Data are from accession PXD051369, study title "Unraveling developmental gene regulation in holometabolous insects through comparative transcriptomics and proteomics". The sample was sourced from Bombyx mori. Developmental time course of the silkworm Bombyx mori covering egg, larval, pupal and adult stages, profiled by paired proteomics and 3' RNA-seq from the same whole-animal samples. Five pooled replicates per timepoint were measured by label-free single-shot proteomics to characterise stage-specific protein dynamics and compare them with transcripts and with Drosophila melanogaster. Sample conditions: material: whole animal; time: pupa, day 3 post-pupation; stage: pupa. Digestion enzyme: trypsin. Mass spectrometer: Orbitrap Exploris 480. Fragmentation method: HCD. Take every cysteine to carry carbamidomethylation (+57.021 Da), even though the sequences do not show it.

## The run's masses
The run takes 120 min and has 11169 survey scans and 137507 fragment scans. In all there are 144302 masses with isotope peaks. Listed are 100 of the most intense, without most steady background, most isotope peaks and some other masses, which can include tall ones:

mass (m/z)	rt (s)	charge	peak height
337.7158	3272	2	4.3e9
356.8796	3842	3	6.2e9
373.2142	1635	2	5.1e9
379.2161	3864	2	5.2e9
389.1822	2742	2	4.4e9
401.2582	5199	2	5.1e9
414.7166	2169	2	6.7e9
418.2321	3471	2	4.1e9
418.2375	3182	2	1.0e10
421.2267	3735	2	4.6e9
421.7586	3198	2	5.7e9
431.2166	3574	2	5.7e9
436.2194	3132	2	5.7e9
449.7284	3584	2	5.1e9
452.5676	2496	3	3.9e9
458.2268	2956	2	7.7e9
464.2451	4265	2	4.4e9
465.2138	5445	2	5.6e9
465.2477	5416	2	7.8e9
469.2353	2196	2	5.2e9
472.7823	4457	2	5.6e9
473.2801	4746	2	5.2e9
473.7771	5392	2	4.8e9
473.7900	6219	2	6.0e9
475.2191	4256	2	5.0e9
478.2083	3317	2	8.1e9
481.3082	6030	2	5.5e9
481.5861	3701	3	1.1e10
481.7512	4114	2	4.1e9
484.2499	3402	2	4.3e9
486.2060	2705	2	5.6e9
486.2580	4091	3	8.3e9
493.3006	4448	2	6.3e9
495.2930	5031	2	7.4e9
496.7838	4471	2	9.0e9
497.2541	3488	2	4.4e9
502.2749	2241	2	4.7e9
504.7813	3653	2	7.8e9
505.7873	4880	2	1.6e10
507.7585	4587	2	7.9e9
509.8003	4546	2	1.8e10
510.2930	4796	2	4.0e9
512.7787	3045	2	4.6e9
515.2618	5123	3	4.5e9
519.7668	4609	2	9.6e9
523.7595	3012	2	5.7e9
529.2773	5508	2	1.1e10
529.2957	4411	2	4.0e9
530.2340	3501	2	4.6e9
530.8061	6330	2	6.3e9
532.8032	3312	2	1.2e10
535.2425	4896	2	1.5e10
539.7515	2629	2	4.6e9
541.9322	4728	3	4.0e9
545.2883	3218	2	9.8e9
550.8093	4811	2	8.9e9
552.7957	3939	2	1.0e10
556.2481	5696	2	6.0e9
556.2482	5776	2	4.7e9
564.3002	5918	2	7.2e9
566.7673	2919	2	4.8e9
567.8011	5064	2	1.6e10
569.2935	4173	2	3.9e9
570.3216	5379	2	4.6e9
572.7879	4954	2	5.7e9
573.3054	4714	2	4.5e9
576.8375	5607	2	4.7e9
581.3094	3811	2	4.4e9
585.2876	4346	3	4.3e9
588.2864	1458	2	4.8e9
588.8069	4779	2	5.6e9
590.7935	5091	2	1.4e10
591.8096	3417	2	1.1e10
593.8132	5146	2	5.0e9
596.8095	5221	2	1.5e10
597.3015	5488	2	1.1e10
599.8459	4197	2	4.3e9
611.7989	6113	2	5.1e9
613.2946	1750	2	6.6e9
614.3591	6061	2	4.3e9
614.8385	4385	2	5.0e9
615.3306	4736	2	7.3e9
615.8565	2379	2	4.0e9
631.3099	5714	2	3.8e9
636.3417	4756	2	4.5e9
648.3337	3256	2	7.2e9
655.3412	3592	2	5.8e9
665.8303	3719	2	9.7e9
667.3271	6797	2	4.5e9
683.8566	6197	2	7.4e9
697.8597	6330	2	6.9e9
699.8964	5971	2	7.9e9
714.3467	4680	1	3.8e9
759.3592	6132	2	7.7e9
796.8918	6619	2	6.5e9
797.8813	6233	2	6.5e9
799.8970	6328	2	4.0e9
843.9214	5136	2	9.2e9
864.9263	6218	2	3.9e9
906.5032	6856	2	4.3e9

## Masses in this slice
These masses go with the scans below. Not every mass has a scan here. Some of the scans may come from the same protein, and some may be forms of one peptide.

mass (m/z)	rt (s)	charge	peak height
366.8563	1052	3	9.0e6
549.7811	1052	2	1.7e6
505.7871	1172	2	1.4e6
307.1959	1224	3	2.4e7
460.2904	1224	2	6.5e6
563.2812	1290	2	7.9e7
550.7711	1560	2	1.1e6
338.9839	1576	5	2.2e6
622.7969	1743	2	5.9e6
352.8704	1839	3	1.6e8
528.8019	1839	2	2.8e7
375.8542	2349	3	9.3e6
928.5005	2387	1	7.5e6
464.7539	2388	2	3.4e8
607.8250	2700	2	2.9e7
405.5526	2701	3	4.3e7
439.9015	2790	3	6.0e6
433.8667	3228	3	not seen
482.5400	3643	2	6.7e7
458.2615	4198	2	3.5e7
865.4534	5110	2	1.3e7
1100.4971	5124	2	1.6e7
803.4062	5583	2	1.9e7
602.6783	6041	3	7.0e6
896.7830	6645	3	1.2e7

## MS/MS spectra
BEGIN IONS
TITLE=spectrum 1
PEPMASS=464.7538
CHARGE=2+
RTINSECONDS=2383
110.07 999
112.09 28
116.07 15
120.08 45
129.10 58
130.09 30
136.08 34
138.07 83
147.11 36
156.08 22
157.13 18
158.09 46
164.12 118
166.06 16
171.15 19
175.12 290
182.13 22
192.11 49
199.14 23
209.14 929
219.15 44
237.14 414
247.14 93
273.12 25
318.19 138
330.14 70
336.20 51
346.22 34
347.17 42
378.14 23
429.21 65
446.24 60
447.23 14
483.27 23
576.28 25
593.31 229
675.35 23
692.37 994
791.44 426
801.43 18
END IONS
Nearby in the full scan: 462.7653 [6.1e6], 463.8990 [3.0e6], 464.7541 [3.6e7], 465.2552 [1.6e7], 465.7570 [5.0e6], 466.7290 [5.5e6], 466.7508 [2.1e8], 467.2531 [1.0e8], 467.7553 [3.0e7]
Potential peptides:
#1 HVVFVGDR (confidence 99%)
From: 40S ribosomal protein S7 (RpS7, Q5UAN7)
What each peak is:
ion	m/z
immonium H	110.07
immonium R-NH3	112.09
immonium F	120.08
y1-NH3+	158.09
internal VV-CO	171.15
y1+	175.12
internal VV	199.14
a2+	209.14
internal VF-CO	219.15
b2+	237.14
internal VF	247.14
y2-NH3+	273.12
b3-H2O+	318.19
y3-NH3+	330.14
b3+	336.20
internal VVF	346.22
y3+	347.17
y4-NH3+	429.21
y4+	446.24
b4+	483.27
y5-NH3+	576.28
y5+	593.31
y6-NH3+	675.35
y6+	692.37
y7+	791.44

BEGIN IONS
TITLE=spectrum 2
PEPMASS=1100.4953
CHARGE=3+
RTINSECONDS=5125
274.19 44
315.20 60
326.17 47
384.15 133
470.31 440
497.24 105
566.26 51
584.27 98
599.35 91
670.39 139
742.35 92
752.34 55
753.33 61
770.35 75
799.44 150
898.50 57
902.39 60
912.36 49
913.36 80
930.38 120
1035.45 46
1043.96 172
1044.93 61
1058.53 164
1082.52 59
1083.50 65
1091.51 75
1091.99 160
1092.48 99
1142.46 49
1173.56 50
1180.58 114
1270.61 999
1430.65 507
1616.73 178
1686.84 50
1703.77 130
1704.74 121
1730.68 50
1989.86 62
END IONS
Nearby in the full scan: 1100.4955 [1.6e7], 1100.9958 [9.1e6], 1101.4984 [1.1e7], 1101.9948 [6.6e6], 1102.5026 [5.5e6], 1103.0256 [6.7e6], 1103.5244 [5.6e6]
Potential peptides: no reliable match
A peptide near this m/z would explain some peaks: LPDGNSWCPDCVEAEPVVR, charge 2, m/z 1100.49; its peaks: y2+ 274.19, b3+ 326.17, y4+ 470.31, b5+ 497.24, b6+ 584.27, y5+ 599.35, y6+ 670.39, b7+ 770.35, y8+ 898.50, b8+ 930.38, y9+ 1058.53, b10+ 1142.46, y11+ 1270.61, y12+ 1430.65, y13+ 1616.73, b15+ 1730.68

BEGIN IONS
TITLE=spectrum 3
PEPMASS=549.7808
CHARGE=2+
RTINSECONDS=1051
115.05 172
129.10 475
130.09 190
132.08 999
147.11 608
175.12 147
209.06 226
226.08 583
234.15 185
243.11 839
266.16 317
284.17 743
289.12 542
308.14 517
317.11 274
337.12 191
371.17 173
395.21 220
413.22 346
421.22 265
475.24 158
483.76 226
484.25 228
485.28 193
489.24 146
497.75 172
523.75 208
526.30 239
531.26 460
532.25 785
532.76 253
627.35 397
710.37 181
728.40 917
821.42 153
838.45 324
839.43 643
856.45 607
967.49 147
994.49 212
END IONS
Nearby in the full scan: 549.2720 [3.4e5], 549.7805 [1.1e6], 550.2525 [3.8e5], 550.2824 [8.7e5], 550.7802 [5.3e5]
Potential peptides:
#1 NQQTTIEHK (confidence 99%)
From: 40S ribosomal protein S7 (RpS7, Q5UAN7)
What each peak is:
ion	m/z
y1-H2O+	129.10
y1-NH3+	130.09
y1+	147.11
b2-NH3+	226.08
b2+	243.11
y2-H2O+	266.16
y2+	284.17
b3+	371.17
y3-H2O+	395.21
y3+	413.22
y8-H2O++	483.76
y8-NH3++	484.25
y4+	526.30
y5+	627.35
y6+	728.40
y7-H2O+	838.45
y7-NH3+	839.43
y7+	856.45
y8-NH3+	967.49

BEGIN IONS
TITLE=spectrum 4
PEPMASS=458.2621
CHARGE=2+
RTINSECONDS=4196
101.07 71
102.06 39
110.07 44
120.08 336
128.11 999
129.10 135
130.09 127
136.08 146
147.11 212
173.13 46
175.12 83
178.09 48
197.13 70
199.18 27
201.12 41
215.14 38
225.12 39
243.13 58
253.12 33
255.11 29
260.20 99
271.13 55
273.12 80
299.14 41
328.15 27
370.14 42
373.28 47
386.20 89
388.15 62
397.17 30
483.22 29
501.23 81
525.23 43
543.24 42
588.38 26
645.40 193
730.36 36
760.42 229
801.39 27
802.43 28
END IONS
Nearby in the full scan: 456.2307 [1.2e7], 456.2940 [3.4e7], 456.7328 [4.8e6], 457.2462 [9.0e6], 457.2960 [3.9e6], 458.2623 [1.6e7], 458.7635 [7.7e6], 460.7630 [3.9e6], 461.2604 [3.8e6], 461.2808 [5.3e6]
Potential peptides:
#1 (ac)-LDGSQLIK (confidence 85%)
From: 40S ribosomal protein S7 (RpS7, Q5UAN7)
What each peak is:
ion	m/z
immonium Q	101.07
a1+	128.11
y1-H2O+	129.10
y1-NH3+	130.09
y1+	147.11
a2+	243.13
b2-H2O+	253.12
internal GSQ-H2O	255.11
y2+	260.20
b2+	271.13
internal GSQ	273.12
b3+	328.15
y3+	373.28
internal GSQL	386.20
internal DGSQ	388.15
b4-H2O+	397.17
b5-H2O+	525.23
b5+	543.24
y5+	588.38
y6+	645.40
y7+	760.42

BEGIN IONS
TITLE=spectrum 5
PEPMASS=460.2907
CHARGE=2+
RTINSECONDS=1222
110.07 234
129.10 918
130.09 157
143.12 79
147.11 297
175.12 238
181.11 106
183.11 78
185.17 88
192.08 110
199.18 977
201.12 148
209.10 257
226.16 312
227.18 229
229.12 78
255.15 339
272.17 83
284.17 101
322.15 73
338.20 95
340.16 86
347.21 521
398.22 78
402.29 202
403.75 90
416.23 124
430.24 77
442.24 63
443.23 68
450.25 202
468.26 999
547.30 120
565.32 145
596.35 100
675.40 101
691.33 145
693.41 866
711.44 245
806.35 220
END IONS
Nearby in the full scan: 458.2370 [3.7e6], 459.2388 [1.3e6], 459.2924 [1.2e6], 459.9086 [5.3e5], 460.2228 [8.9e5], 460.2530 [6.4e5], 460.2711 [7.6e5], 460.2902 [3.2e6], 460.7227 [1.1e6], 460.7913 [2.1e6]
Potential peptides:
#1 ILPKPSHK (confidence 99%)
From: 40S ribosomal protein S7 (RpS7, Q5UAN7)
What each peak is:
ion	m/z
immonium H	110.07
y1-H2O+	129.10
y1-NH3+	130.09
y1+	147.11
a2+	199.18
internal PK	226.16
b2+	227.18
y2+	284.17
internal PSH	322.15
y6-H2O++	338.20
y6++	347.21
y7++	403.75
y4-H2O+	450.25
y4+	468.26
internal PKPSH	547.30
y5+	596.35
y6-H2O+	675.40
y6+	693.41

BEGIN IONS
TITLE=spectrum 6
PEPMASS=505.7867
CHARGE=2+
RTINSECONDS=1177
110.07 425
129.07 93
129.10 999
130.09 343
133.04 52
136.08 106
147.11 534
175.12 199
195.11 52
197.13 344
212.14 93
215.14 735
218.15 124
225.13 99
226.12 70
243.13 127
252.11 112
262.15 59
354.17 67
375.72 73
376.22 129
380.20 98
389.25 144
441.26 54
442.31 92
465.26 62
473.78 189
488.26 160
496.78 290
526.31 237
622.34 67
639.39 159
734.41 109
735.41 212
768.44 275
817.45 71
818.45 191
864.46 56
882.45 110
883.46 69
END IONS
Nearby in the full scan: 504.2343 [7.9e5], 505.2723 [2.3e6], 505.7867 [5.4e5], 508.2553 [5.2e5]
Potential peptides:
#1 EIELHNKK (confidence 99%)
From: 40S ribosomal protein S7 (RpS7, Q5UAN7)
What each peak is:
ion	m/z
immonium H	110.07
y1-H2O+	129.10
y1-NH3+	130.09
y1+	147.11
a2+	215.14
b2-H2O+	225.13
b2+	243.13
internal HN	252.11
b3-H2O+	354.17
internal HNK	380.20
y3+	389.25
y7++	441.26
precursor-H2O++	496.78
y4+	526.31
y5+	639.39
y6+	768.44
b7+	864.46

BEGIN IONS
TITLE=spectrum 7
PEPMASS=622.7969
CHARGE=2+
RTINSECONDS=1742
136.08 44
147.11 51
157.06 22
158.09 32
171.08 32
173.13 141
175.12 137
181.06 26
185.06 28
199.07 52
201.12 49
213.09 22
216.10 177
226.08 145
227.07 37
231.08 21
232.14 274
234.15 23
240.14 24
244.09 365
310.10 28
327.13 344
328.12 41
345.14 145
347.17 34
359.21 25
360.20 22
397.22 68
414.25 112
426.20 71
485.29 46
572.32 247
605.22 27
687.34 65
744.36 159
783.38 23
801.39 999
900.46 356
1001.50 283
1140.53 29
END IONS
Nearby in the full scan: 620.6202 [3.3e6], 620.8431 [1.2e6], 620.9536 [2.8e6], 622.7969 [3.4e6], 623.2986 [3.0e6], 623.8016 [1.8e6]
Potential peptides:
#1 NETVGGDSAPAAR (confidence 99%)
From: Sec13-like protein (732957, Q1HPY4)
What each peak is:
ion	m/z
y1-NH3+	158.09
internal TV-CO	173.13
y1+	175.12
internal TV	201.12
a2+	216.10
b2-H2O+	226.08
b2-NH3+	227.07
internal APA	240.14
b2+	244.09
b3-H2O+	327.13
b3+	345.14
y4-NH3+	397.22
y4+	414.25
b4-H2O+	426.20
y5+	485.29
y6+	572.32
y7+	687.34
y8+	744.36
y9-H2O+	783.38
y9+	801.39
y10+	900.46
y11+	1001.50

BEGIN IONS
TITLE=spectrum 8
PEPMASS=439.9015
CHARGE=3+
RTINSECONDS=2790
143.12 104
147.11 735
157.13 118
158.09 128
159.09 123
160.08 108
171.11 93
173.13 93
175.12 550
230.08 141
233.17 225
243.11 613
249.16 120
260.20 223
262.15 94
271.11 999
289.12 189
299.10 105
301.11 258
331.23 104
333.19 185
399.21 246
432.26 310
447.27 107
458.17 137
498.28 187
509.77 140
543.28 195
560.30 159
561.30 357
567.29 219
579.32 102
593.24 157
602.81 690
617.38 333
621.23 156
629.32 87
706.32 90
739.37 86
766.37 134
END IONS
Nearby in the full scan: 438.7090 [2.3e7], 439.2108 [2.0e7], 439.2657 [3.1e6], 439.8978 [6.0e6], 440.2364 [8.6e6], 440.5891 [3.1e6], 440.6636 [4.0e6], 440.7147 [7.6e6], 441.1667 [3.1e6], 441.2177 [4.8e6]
Potential peptides:
#1 IADRGPEFVSAR (confidence 99%)
From: TOG domain-containing protein (101738436, A0A8R1WG63)
What each peak is:
ion	m/z
a2+	157.13
y1-NH3+	158.09
y1+	175.12
y3+	333.19
y4+	432.26
y9++	509.77
y10++	567.29
y5+	579.32
y11++	602.81
b7+	739.37

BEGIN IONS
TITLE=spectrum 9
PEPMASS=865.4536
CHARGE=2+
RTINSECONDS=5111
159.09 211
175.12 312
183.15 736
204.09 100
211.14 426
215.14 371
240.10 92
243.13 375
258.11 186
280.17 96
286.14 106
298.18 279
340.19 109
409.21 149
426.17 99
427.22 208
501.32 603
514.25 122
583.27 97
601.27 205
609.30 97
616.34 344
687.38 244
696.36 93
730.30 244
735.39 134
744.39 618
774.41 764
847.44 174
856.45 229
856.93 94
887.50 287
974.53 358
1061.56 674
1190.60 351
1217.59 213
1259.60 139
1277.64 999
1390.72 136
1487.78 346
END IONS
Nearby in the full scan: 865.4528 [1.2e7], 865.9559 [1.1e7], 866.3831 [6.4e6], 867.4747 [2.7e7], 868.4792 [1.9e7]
Potential peptides:
#1 IEPLSESSISAN(deam)GLGVR (confidence 99%)
From: Sec13-like protein (732957, Q1HPY4)
What each peak is:
ion	m/z
y1+	175.12
internal PL-CO	183.15
internal PL	211.14
a2+	215.14
b2+	243.13
internal PLS-H2O	280.17
internal N(deam)GL	286.14
internal PLS	298.18
internal EPLS	427.22
y5+	501.32
internal PLSES	514.25
y6+	616.34
y7+	687.38
y15-H2O++	735.39
y15++	744.39
y8+	774.41
precursor-H2O++	856.45
precursor-NH3++	856.93
y9+	887.50
y10+	974.53
y11+	1061.56
y12+	1190.60
y13+	1277.64
y14+	1390.72
y15+	1487.78

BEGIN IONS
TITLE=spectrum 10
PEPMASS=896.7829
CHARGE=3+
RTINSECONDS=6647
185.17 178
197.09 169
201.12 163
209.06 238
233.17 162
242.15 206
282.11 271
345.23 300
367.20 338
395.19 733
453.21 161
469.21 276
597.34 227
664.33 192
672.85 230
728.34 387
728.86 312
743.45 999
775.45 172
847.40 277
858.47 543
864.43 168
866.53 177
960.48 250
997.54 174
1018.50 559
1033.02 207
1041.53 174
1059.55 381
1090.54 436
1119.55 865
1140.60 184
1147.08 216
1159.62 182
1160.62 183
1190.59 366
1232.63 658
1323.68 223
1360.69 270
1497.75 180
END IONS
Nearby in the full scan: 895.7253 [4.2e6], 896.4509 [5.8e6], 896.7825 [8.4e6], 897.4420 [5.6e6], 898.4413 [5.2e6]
Potential peptides: unidentified

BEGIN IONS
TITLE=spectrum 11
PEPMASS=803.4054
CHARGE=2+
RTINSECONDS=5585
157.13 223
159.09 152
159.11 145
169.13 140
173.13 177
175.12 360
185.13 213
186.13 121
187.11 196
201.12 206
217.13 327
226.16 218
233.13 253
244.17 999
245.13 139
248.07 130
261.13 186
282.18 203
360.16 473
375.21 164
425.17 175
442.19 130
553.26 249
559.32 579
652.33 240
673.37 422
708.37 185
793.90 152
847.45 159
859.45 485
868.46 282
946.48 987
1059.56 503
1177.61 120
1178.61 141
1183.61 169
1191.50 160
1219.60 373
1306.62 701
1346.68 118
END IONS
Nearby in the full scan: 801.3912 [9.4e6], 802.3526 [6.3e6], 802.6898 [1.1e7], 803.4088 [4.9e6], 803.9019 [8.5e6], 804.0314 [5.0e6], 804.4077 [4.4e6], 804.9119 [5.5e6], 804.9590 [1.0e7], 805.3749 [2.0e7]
Potential peptides:
#1 VSISCLSWNPSLSR (confidence 99%)
From: Sec13-like protein (732957, Q1HPY4)
What each peak is:
ion	m/z
immonium W	159.09
a2+	159.11
internal SI-CO	173.13
y1+	175.12
b2+	187.11
internal SI	201.12
internal SC	248.07
b3-H2O+	282.18
y5+	559.32
y6+	673.37
y7+	859.45
y8+	946.48
y9+	1059.56
y10+	1219.60
y11+	1306.62

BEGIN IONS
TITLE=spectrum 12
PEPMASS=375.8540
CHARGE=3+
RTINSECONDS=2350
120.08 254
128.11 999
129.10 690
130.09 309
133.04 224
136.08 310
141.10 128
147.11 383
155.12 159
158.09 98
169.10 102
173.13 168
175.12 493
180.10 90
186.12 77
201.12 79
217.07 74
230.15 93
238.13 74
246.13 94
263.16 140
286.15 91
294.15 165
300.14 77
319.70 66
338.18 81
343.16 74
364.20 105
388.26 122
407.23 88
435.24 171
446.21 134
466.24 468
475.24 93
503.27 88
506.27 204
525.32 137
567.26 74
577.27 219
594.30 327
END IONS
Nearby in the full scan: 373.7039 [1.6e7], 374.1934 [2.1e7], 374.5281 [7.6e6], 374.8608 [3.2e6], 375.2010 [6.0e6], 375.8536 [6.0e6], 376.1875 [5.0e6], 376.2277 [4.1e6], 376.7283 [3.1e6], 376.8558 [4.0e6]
Potential peptides: no reliable match

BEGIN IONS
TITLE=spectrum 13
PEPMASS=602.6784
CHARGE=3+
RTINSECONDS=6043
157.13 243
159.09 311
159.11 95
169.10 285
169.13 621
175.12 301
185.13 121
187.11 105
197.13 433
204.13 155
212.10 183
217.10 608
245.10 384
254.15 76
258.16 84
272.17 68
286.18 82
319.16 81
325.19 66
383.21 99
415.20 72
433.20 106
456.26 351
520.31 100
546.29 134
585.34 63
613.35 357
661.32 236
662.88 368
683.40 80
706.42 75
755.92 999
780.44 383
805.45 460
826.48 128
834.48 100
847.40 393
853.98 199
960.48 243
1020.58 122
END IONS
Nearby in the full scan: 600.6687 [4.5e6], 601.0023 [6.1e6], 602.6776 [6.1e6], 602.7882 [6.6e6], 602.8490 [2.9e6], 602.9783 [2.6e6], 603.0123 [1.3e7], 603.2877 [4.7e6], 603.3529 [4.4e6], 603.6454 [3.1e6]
Potential peptides:
#1 VPVWVWGRPEGAALLR (confidence 99%)
From: Myotubularin phosphatase domain-containing protein (A0A8R2M7G7)
What each peak is:
ion	m/z
internal AL-CO	157.13
immonium W	159.09
a2+	169.13
y1+	175.12
internal AL	185.13
b2+	197.13
internal PVW	383.21
y10++	520.31
y11++	613.35
y12++	662.88
y13++	755.92
y14++	805.45
y8+	826.48
y15++	853.98

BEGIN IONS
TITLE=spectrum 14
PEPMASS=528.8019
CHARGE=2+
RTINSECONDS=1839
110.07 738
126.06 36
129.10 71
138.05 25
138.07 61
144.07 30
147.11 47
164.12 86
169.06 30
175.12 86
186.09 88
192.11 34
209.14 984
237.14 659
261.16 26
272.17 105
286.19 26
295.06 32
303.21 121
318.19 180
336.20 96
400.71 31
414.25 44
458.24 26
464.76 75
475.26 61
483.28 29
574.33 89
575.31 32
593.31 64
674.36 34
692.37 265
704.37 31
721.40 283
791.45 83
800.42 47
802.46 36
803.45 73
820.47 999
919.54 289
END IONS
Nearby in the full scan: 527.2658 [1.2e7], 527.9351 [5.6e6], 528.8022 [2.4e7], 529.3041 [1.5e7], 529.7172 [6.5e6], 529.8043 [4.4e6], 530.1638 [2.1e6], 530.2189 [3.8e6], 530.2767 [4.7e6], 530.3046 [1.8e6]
Against scan 1, this peptide measures about 128.10 Da heavier. Shared peaks include that scan's b2+, b3+ and b4+. Moved by the same mass: scan 1's y1+ to 303.21 (y2+ here), y3+ to 475.26 (y4+ here), y4+ to 574.33 (y5+ here), y5+ to 721.40 (y6+ here), y6+ to 820.47 (y7+ here).
Potential peptides:
#1 HVVFVGDRK (confidence 99%)
From: 40S ribosomal protein S7 (RpS7, Q5UAN7)
What each peak is:
ion	m/z
immonium H	110.07
y1-H2O+	129.10
y1+	147.11
a2+	209.14
b2+	237.14
y2-NH3+	286.19
y2+	303.21
b3-H2O+	318.19
b3+	336.20
y4-NH3+	458.24
y4+	475.26
b4+	483.28
y5+	574.33
y6-NH3+	704.37
y6+	721.40
y7-H2O+	802.46
y7-NH3+	803.45
y7+	820.47
y8+	919.54

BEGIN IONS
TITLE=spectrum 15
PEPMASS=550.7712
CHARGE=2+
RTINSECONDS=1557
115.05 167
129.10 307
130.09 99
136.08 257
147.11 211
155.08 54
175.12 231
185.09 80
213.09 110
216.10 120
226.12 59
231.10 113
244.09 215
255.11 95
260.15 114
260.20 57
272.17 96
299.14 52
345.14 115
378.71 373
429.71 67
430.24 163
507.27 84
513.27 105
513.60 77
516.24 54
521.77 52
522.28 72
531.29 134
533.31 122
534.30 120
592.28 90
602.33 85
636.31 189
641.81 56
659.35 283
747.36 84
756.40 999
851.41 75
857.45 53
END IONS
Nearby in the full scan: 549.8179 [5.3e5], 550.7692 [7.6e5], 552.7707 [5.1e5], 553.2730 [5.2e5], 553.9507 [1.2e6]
Potential peptides:
#1 GGETPGATPSAR (confidence 99%)
From: TOG domain-containing protein (101738436, A0A8R1WG63)
What each peak is:
ion	m/z
b2+	115.05
internal PG	155.08
y1+	175.12
internal PS	185.09
internal ET-H2O	213.09
a3+	216.10
internal PGA	226.12
internal ET	231.10
b3+	244.09
b4+	345.14
y8++	378.71
y4+	430.24
y5+	531.29
y6+	602.33
y7+	659.35
y8+	756.40
y9+	857.45

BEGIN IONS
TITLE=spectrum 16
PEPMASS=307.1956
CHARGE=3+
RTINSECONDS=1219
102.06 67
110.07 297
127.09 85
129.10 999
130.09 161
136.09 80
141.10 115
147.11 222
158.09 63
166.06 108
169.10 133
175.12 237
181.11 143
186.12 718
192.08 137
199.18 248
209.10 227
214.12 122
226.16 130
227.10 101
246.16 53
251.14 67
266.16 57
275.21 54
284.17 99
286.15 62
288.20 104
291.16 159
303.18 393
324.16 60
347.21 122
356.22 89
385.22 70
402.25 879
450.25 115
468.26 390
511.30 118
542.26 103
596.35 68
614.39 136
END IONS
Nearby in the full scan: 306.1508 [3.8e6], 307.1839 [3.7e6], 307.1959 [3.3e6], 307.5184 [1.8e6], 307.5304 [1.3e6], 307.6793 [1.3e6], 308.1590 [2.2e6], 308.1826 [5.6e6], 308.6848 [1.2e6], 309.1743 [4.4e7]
The same neutral mass as scan 5, at another charge and at about the same time. Recurring here: scan 5's y1+, y2+, y4+, y5+ and y6++.
Potential peptides:
#1 ILPKPSHK (confidence 99%)
From: 40S ribosomal protein S7 (RpS7, Q5UAN7)
What each peak is:
ion	m/z
immonium H	110.07
y1-H2O+	129.10
y1-NH3+	130.09
y1+	147.11
a2+	199.18
y2-H2O+	266.16
y2+	284.17
y6++	347.21
y4-H2O+	450.25
y4+	468.26
y5+	596.35

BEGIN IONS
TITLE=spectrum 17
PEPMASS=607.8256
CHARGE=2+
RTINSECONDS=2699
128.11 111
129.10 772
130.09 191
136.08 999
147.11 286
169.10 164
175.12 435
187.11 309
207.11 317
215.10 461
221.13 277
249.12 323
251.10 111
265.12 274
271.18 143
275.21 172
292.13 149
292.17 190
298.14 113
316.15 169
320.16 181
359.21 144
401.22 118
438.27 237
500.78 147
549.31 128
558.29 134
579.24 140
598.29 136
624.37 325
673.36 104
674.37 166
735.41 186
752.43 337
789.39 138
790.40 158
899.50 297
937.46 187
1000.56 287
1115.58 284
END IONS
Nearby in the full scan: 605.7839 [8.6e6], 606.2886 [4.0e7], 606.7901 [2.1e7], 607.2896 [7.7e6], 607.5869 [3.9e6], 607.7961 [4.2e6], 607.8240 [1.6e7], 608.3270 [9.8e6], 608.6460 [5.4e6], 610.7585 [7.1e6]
Potential peptides:
#1 VDTFQSVYKK (confidence 99%)
From: 40S ribosomal protein S7 (RpS7, Q5UAN7)
What each peak is:
ion	m/z
y1-H2O+	129.10
y1-NH3+	130.09
immonium Y	136.08
y1+	147.11
a2+	187.11
b2+	215.10
internal TF-CO	221.13
internal TF	249.12
y2+	275.21
internal YK	292.17
b3-H2O+	298.14
b3+	316.15
y3+	438.27
y8++	500.78
y9++	558.29
y5+	624.37
y6-NH3+	735.41
y6+	752.43
y7+	899.50
y8+	1000.56
y9+	1115.58

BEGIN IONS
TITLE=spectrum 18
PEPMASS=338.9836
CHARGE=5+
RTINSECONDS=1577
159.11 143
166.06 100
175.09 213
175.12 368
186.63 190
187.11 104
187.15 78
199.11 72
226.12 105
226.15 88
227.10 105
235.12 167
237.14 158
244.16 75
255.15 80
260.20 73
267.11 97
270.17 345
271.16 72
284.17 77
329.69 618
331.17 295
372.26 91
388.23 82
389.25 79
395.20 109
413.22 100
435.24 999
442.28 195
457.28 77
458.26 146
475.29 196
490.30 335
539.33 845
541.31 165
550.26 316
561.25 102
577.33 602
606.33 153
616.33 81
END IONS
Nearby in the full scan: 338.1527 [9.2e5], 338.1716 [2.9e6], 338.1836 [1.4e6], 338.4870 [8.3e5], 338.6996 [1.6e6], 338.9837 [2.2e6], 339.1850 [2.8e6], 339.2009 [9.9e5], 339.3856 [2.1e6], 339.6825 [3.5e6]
Potential peptides:
#1 VHLDKNQQTTIEHK (confidence 60%)
From: 40S ribosomal protein S7 (RpS7, Q5UAN7), if the peptide is right
What each peak is:
ion	m/z
b2+	237.14
y2+	284.17
y3-H2O+	395.20
y3+	413.22

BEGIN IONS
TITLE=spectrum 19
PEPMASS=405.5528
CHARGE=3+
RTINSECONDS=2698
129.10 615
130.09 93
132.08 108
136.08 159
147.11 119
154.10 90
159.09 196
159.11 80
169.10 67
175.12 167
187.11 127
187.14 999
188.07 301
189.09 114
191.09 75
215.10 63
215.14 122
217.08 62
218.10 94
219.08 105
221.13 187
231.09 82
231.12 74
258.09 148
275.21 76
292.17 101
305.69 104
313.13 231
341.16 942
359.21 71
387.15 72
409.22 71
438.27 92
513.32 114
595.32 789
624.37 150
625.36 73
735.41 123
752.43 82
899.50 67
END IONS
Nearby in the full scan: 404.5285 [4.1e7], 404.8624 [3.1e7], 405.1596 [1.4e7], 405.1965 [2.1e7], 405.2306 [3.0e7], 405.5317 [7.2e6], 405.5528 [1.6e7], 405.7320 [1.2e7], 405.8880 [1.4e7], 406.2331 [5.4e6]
Same neutral mass as scan 17, at another charge and at about the same time. Shared peaks include scan 17's b2+, y1+, y2+, y3+, y5+, y6+ and y7+.
Potential peptides:
#1 VDTFQSVYKK (confidence 99%)
From: 40S ribosomal protein S7 (RpS7, Q5UAN7)
What each peak is:
ion	m/z
y1-H2O+	129.10
y1-NH3+	130.09
immonium Y	136.08
y1+	147.11
a2+	187.11
b2+	215.10
y2+	275.21
y3+	438.27
y5+	624.37
y6-NH3+	735.41
y6+	752.43
y7+	899.50

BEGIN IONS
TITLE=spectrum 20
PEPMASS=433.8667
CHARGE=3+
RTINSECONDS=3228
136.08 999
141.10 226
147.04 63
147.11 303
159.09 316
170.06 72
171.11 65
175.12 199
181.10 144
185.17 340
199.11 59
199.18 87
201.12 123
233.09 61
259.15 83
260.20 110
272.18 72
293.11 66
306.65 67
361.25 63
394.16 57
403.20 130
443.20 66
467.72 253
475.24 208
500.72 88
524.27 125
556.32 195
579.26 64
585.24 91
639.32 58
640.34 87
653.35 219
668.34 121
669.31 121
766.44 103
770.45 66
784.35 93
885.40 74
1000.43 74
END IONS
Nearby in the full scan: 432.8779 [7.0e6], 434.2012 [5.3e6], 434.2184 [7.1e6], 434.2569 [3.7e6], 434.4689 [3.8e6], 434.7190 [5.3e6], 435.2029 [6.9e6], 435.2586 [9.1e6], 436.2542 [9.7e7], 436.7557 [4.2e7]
Potential peptides:
#1 IWDTDGHGGWR (confidence 99%)
From: Sec13-like protein (732957, Q1HPY4)
What each peak is:
ion	m/z
immonium W	159.09
y1+	175.12
a2+	272.18
y5++	306.65
y8++	443.20
y4+	475.24
y9++	500.72
y10-NH3++	585.24
y7+	784.35
y8+	885.40
y9+	1000.43

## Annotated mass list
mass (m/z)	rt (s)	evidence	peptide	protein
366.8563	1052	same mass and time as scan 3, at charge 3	NQQTTIEHK	RpS7
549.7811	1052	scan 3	NQQTTIEHK	RpS7
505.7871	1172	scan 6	EIELHNKK	RpS7
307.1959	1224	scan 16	ILPKPSHK	RpS7
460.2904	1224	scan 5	ILPKPSHK	RpS7
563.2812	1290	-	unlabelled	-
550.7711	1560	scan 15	GGETPGATPSAR	TOG domain-containing protein (A0A8R1WG63)
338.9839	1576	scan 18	VHLDKNQQTTIEHK (uncertain)	RpS7, if the peptide is right
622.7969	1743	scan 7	NETVGGDSAPAAR	Sec13-like protein (Q1HPY4)
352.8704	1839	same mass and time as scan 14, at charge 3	HVVFVGDRK	RpS7
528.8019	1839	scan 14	HVVFVGDRK	RpS7
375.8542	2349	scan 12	unlabelled	-
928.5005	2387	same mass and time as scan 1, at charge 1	HVVFVGDR	RpS7
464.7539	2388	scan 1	HVVFVGDR	RpS7
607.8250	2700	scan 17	VDTFQSVYKK	RpS7
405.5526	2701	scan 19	VDTFQSVYKK	RpS7
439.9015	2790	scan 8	IADRGPEFVSAR	TOG domain-containing protein (A0A8R1WG63)
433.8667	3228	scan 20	IWDTDGHGGWR	Sec13-like protein (Q1HPY4)
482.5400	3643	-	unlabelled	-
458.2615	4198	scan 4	(ac)-LDGSQLIK	RpS7
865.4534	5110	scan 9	IEPLSESSISAN(deam)GLGVR	Sec13-like protein (Q1HPY4)
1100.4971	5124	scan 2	unlabelled	-
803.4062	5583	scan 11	VSISCLSWNPSLSR	Sec13-like protein (Q1HPY4)
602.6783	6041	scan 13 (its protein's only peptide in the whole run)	VPVWVWGRPEGAALLR	Myotubularin phosphatase domain-containing protein (A0A8R2M7G7) (rests on one peptide)
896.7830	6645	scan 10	unlabelled	-

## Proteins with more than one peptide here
- Scans 1, 3, 4, 5, 6, 14, 16, 17 and 19: 7 peptides of 40S ribosomal protein S7 (RpS7, Q5UAN7). These scans cover residues 47-54, 87-103, 144-151 and 157-175 of its 190 residues. Scan 18 may belong here too.
- Scans 7, 9, 11 and 20: 4 peptides of Sec13-like protein (732957, Q1HPY4). These scans cover residues 46-56, 172-185, 273-289 and 345-357 of its 377 residues.
- Scans 8 and 15: 2 peptides of TOG domain-containing protein (101738436, A0A8R1WG63). These scans cover residues 245-256 and 1074-1085 of its 1336 residues.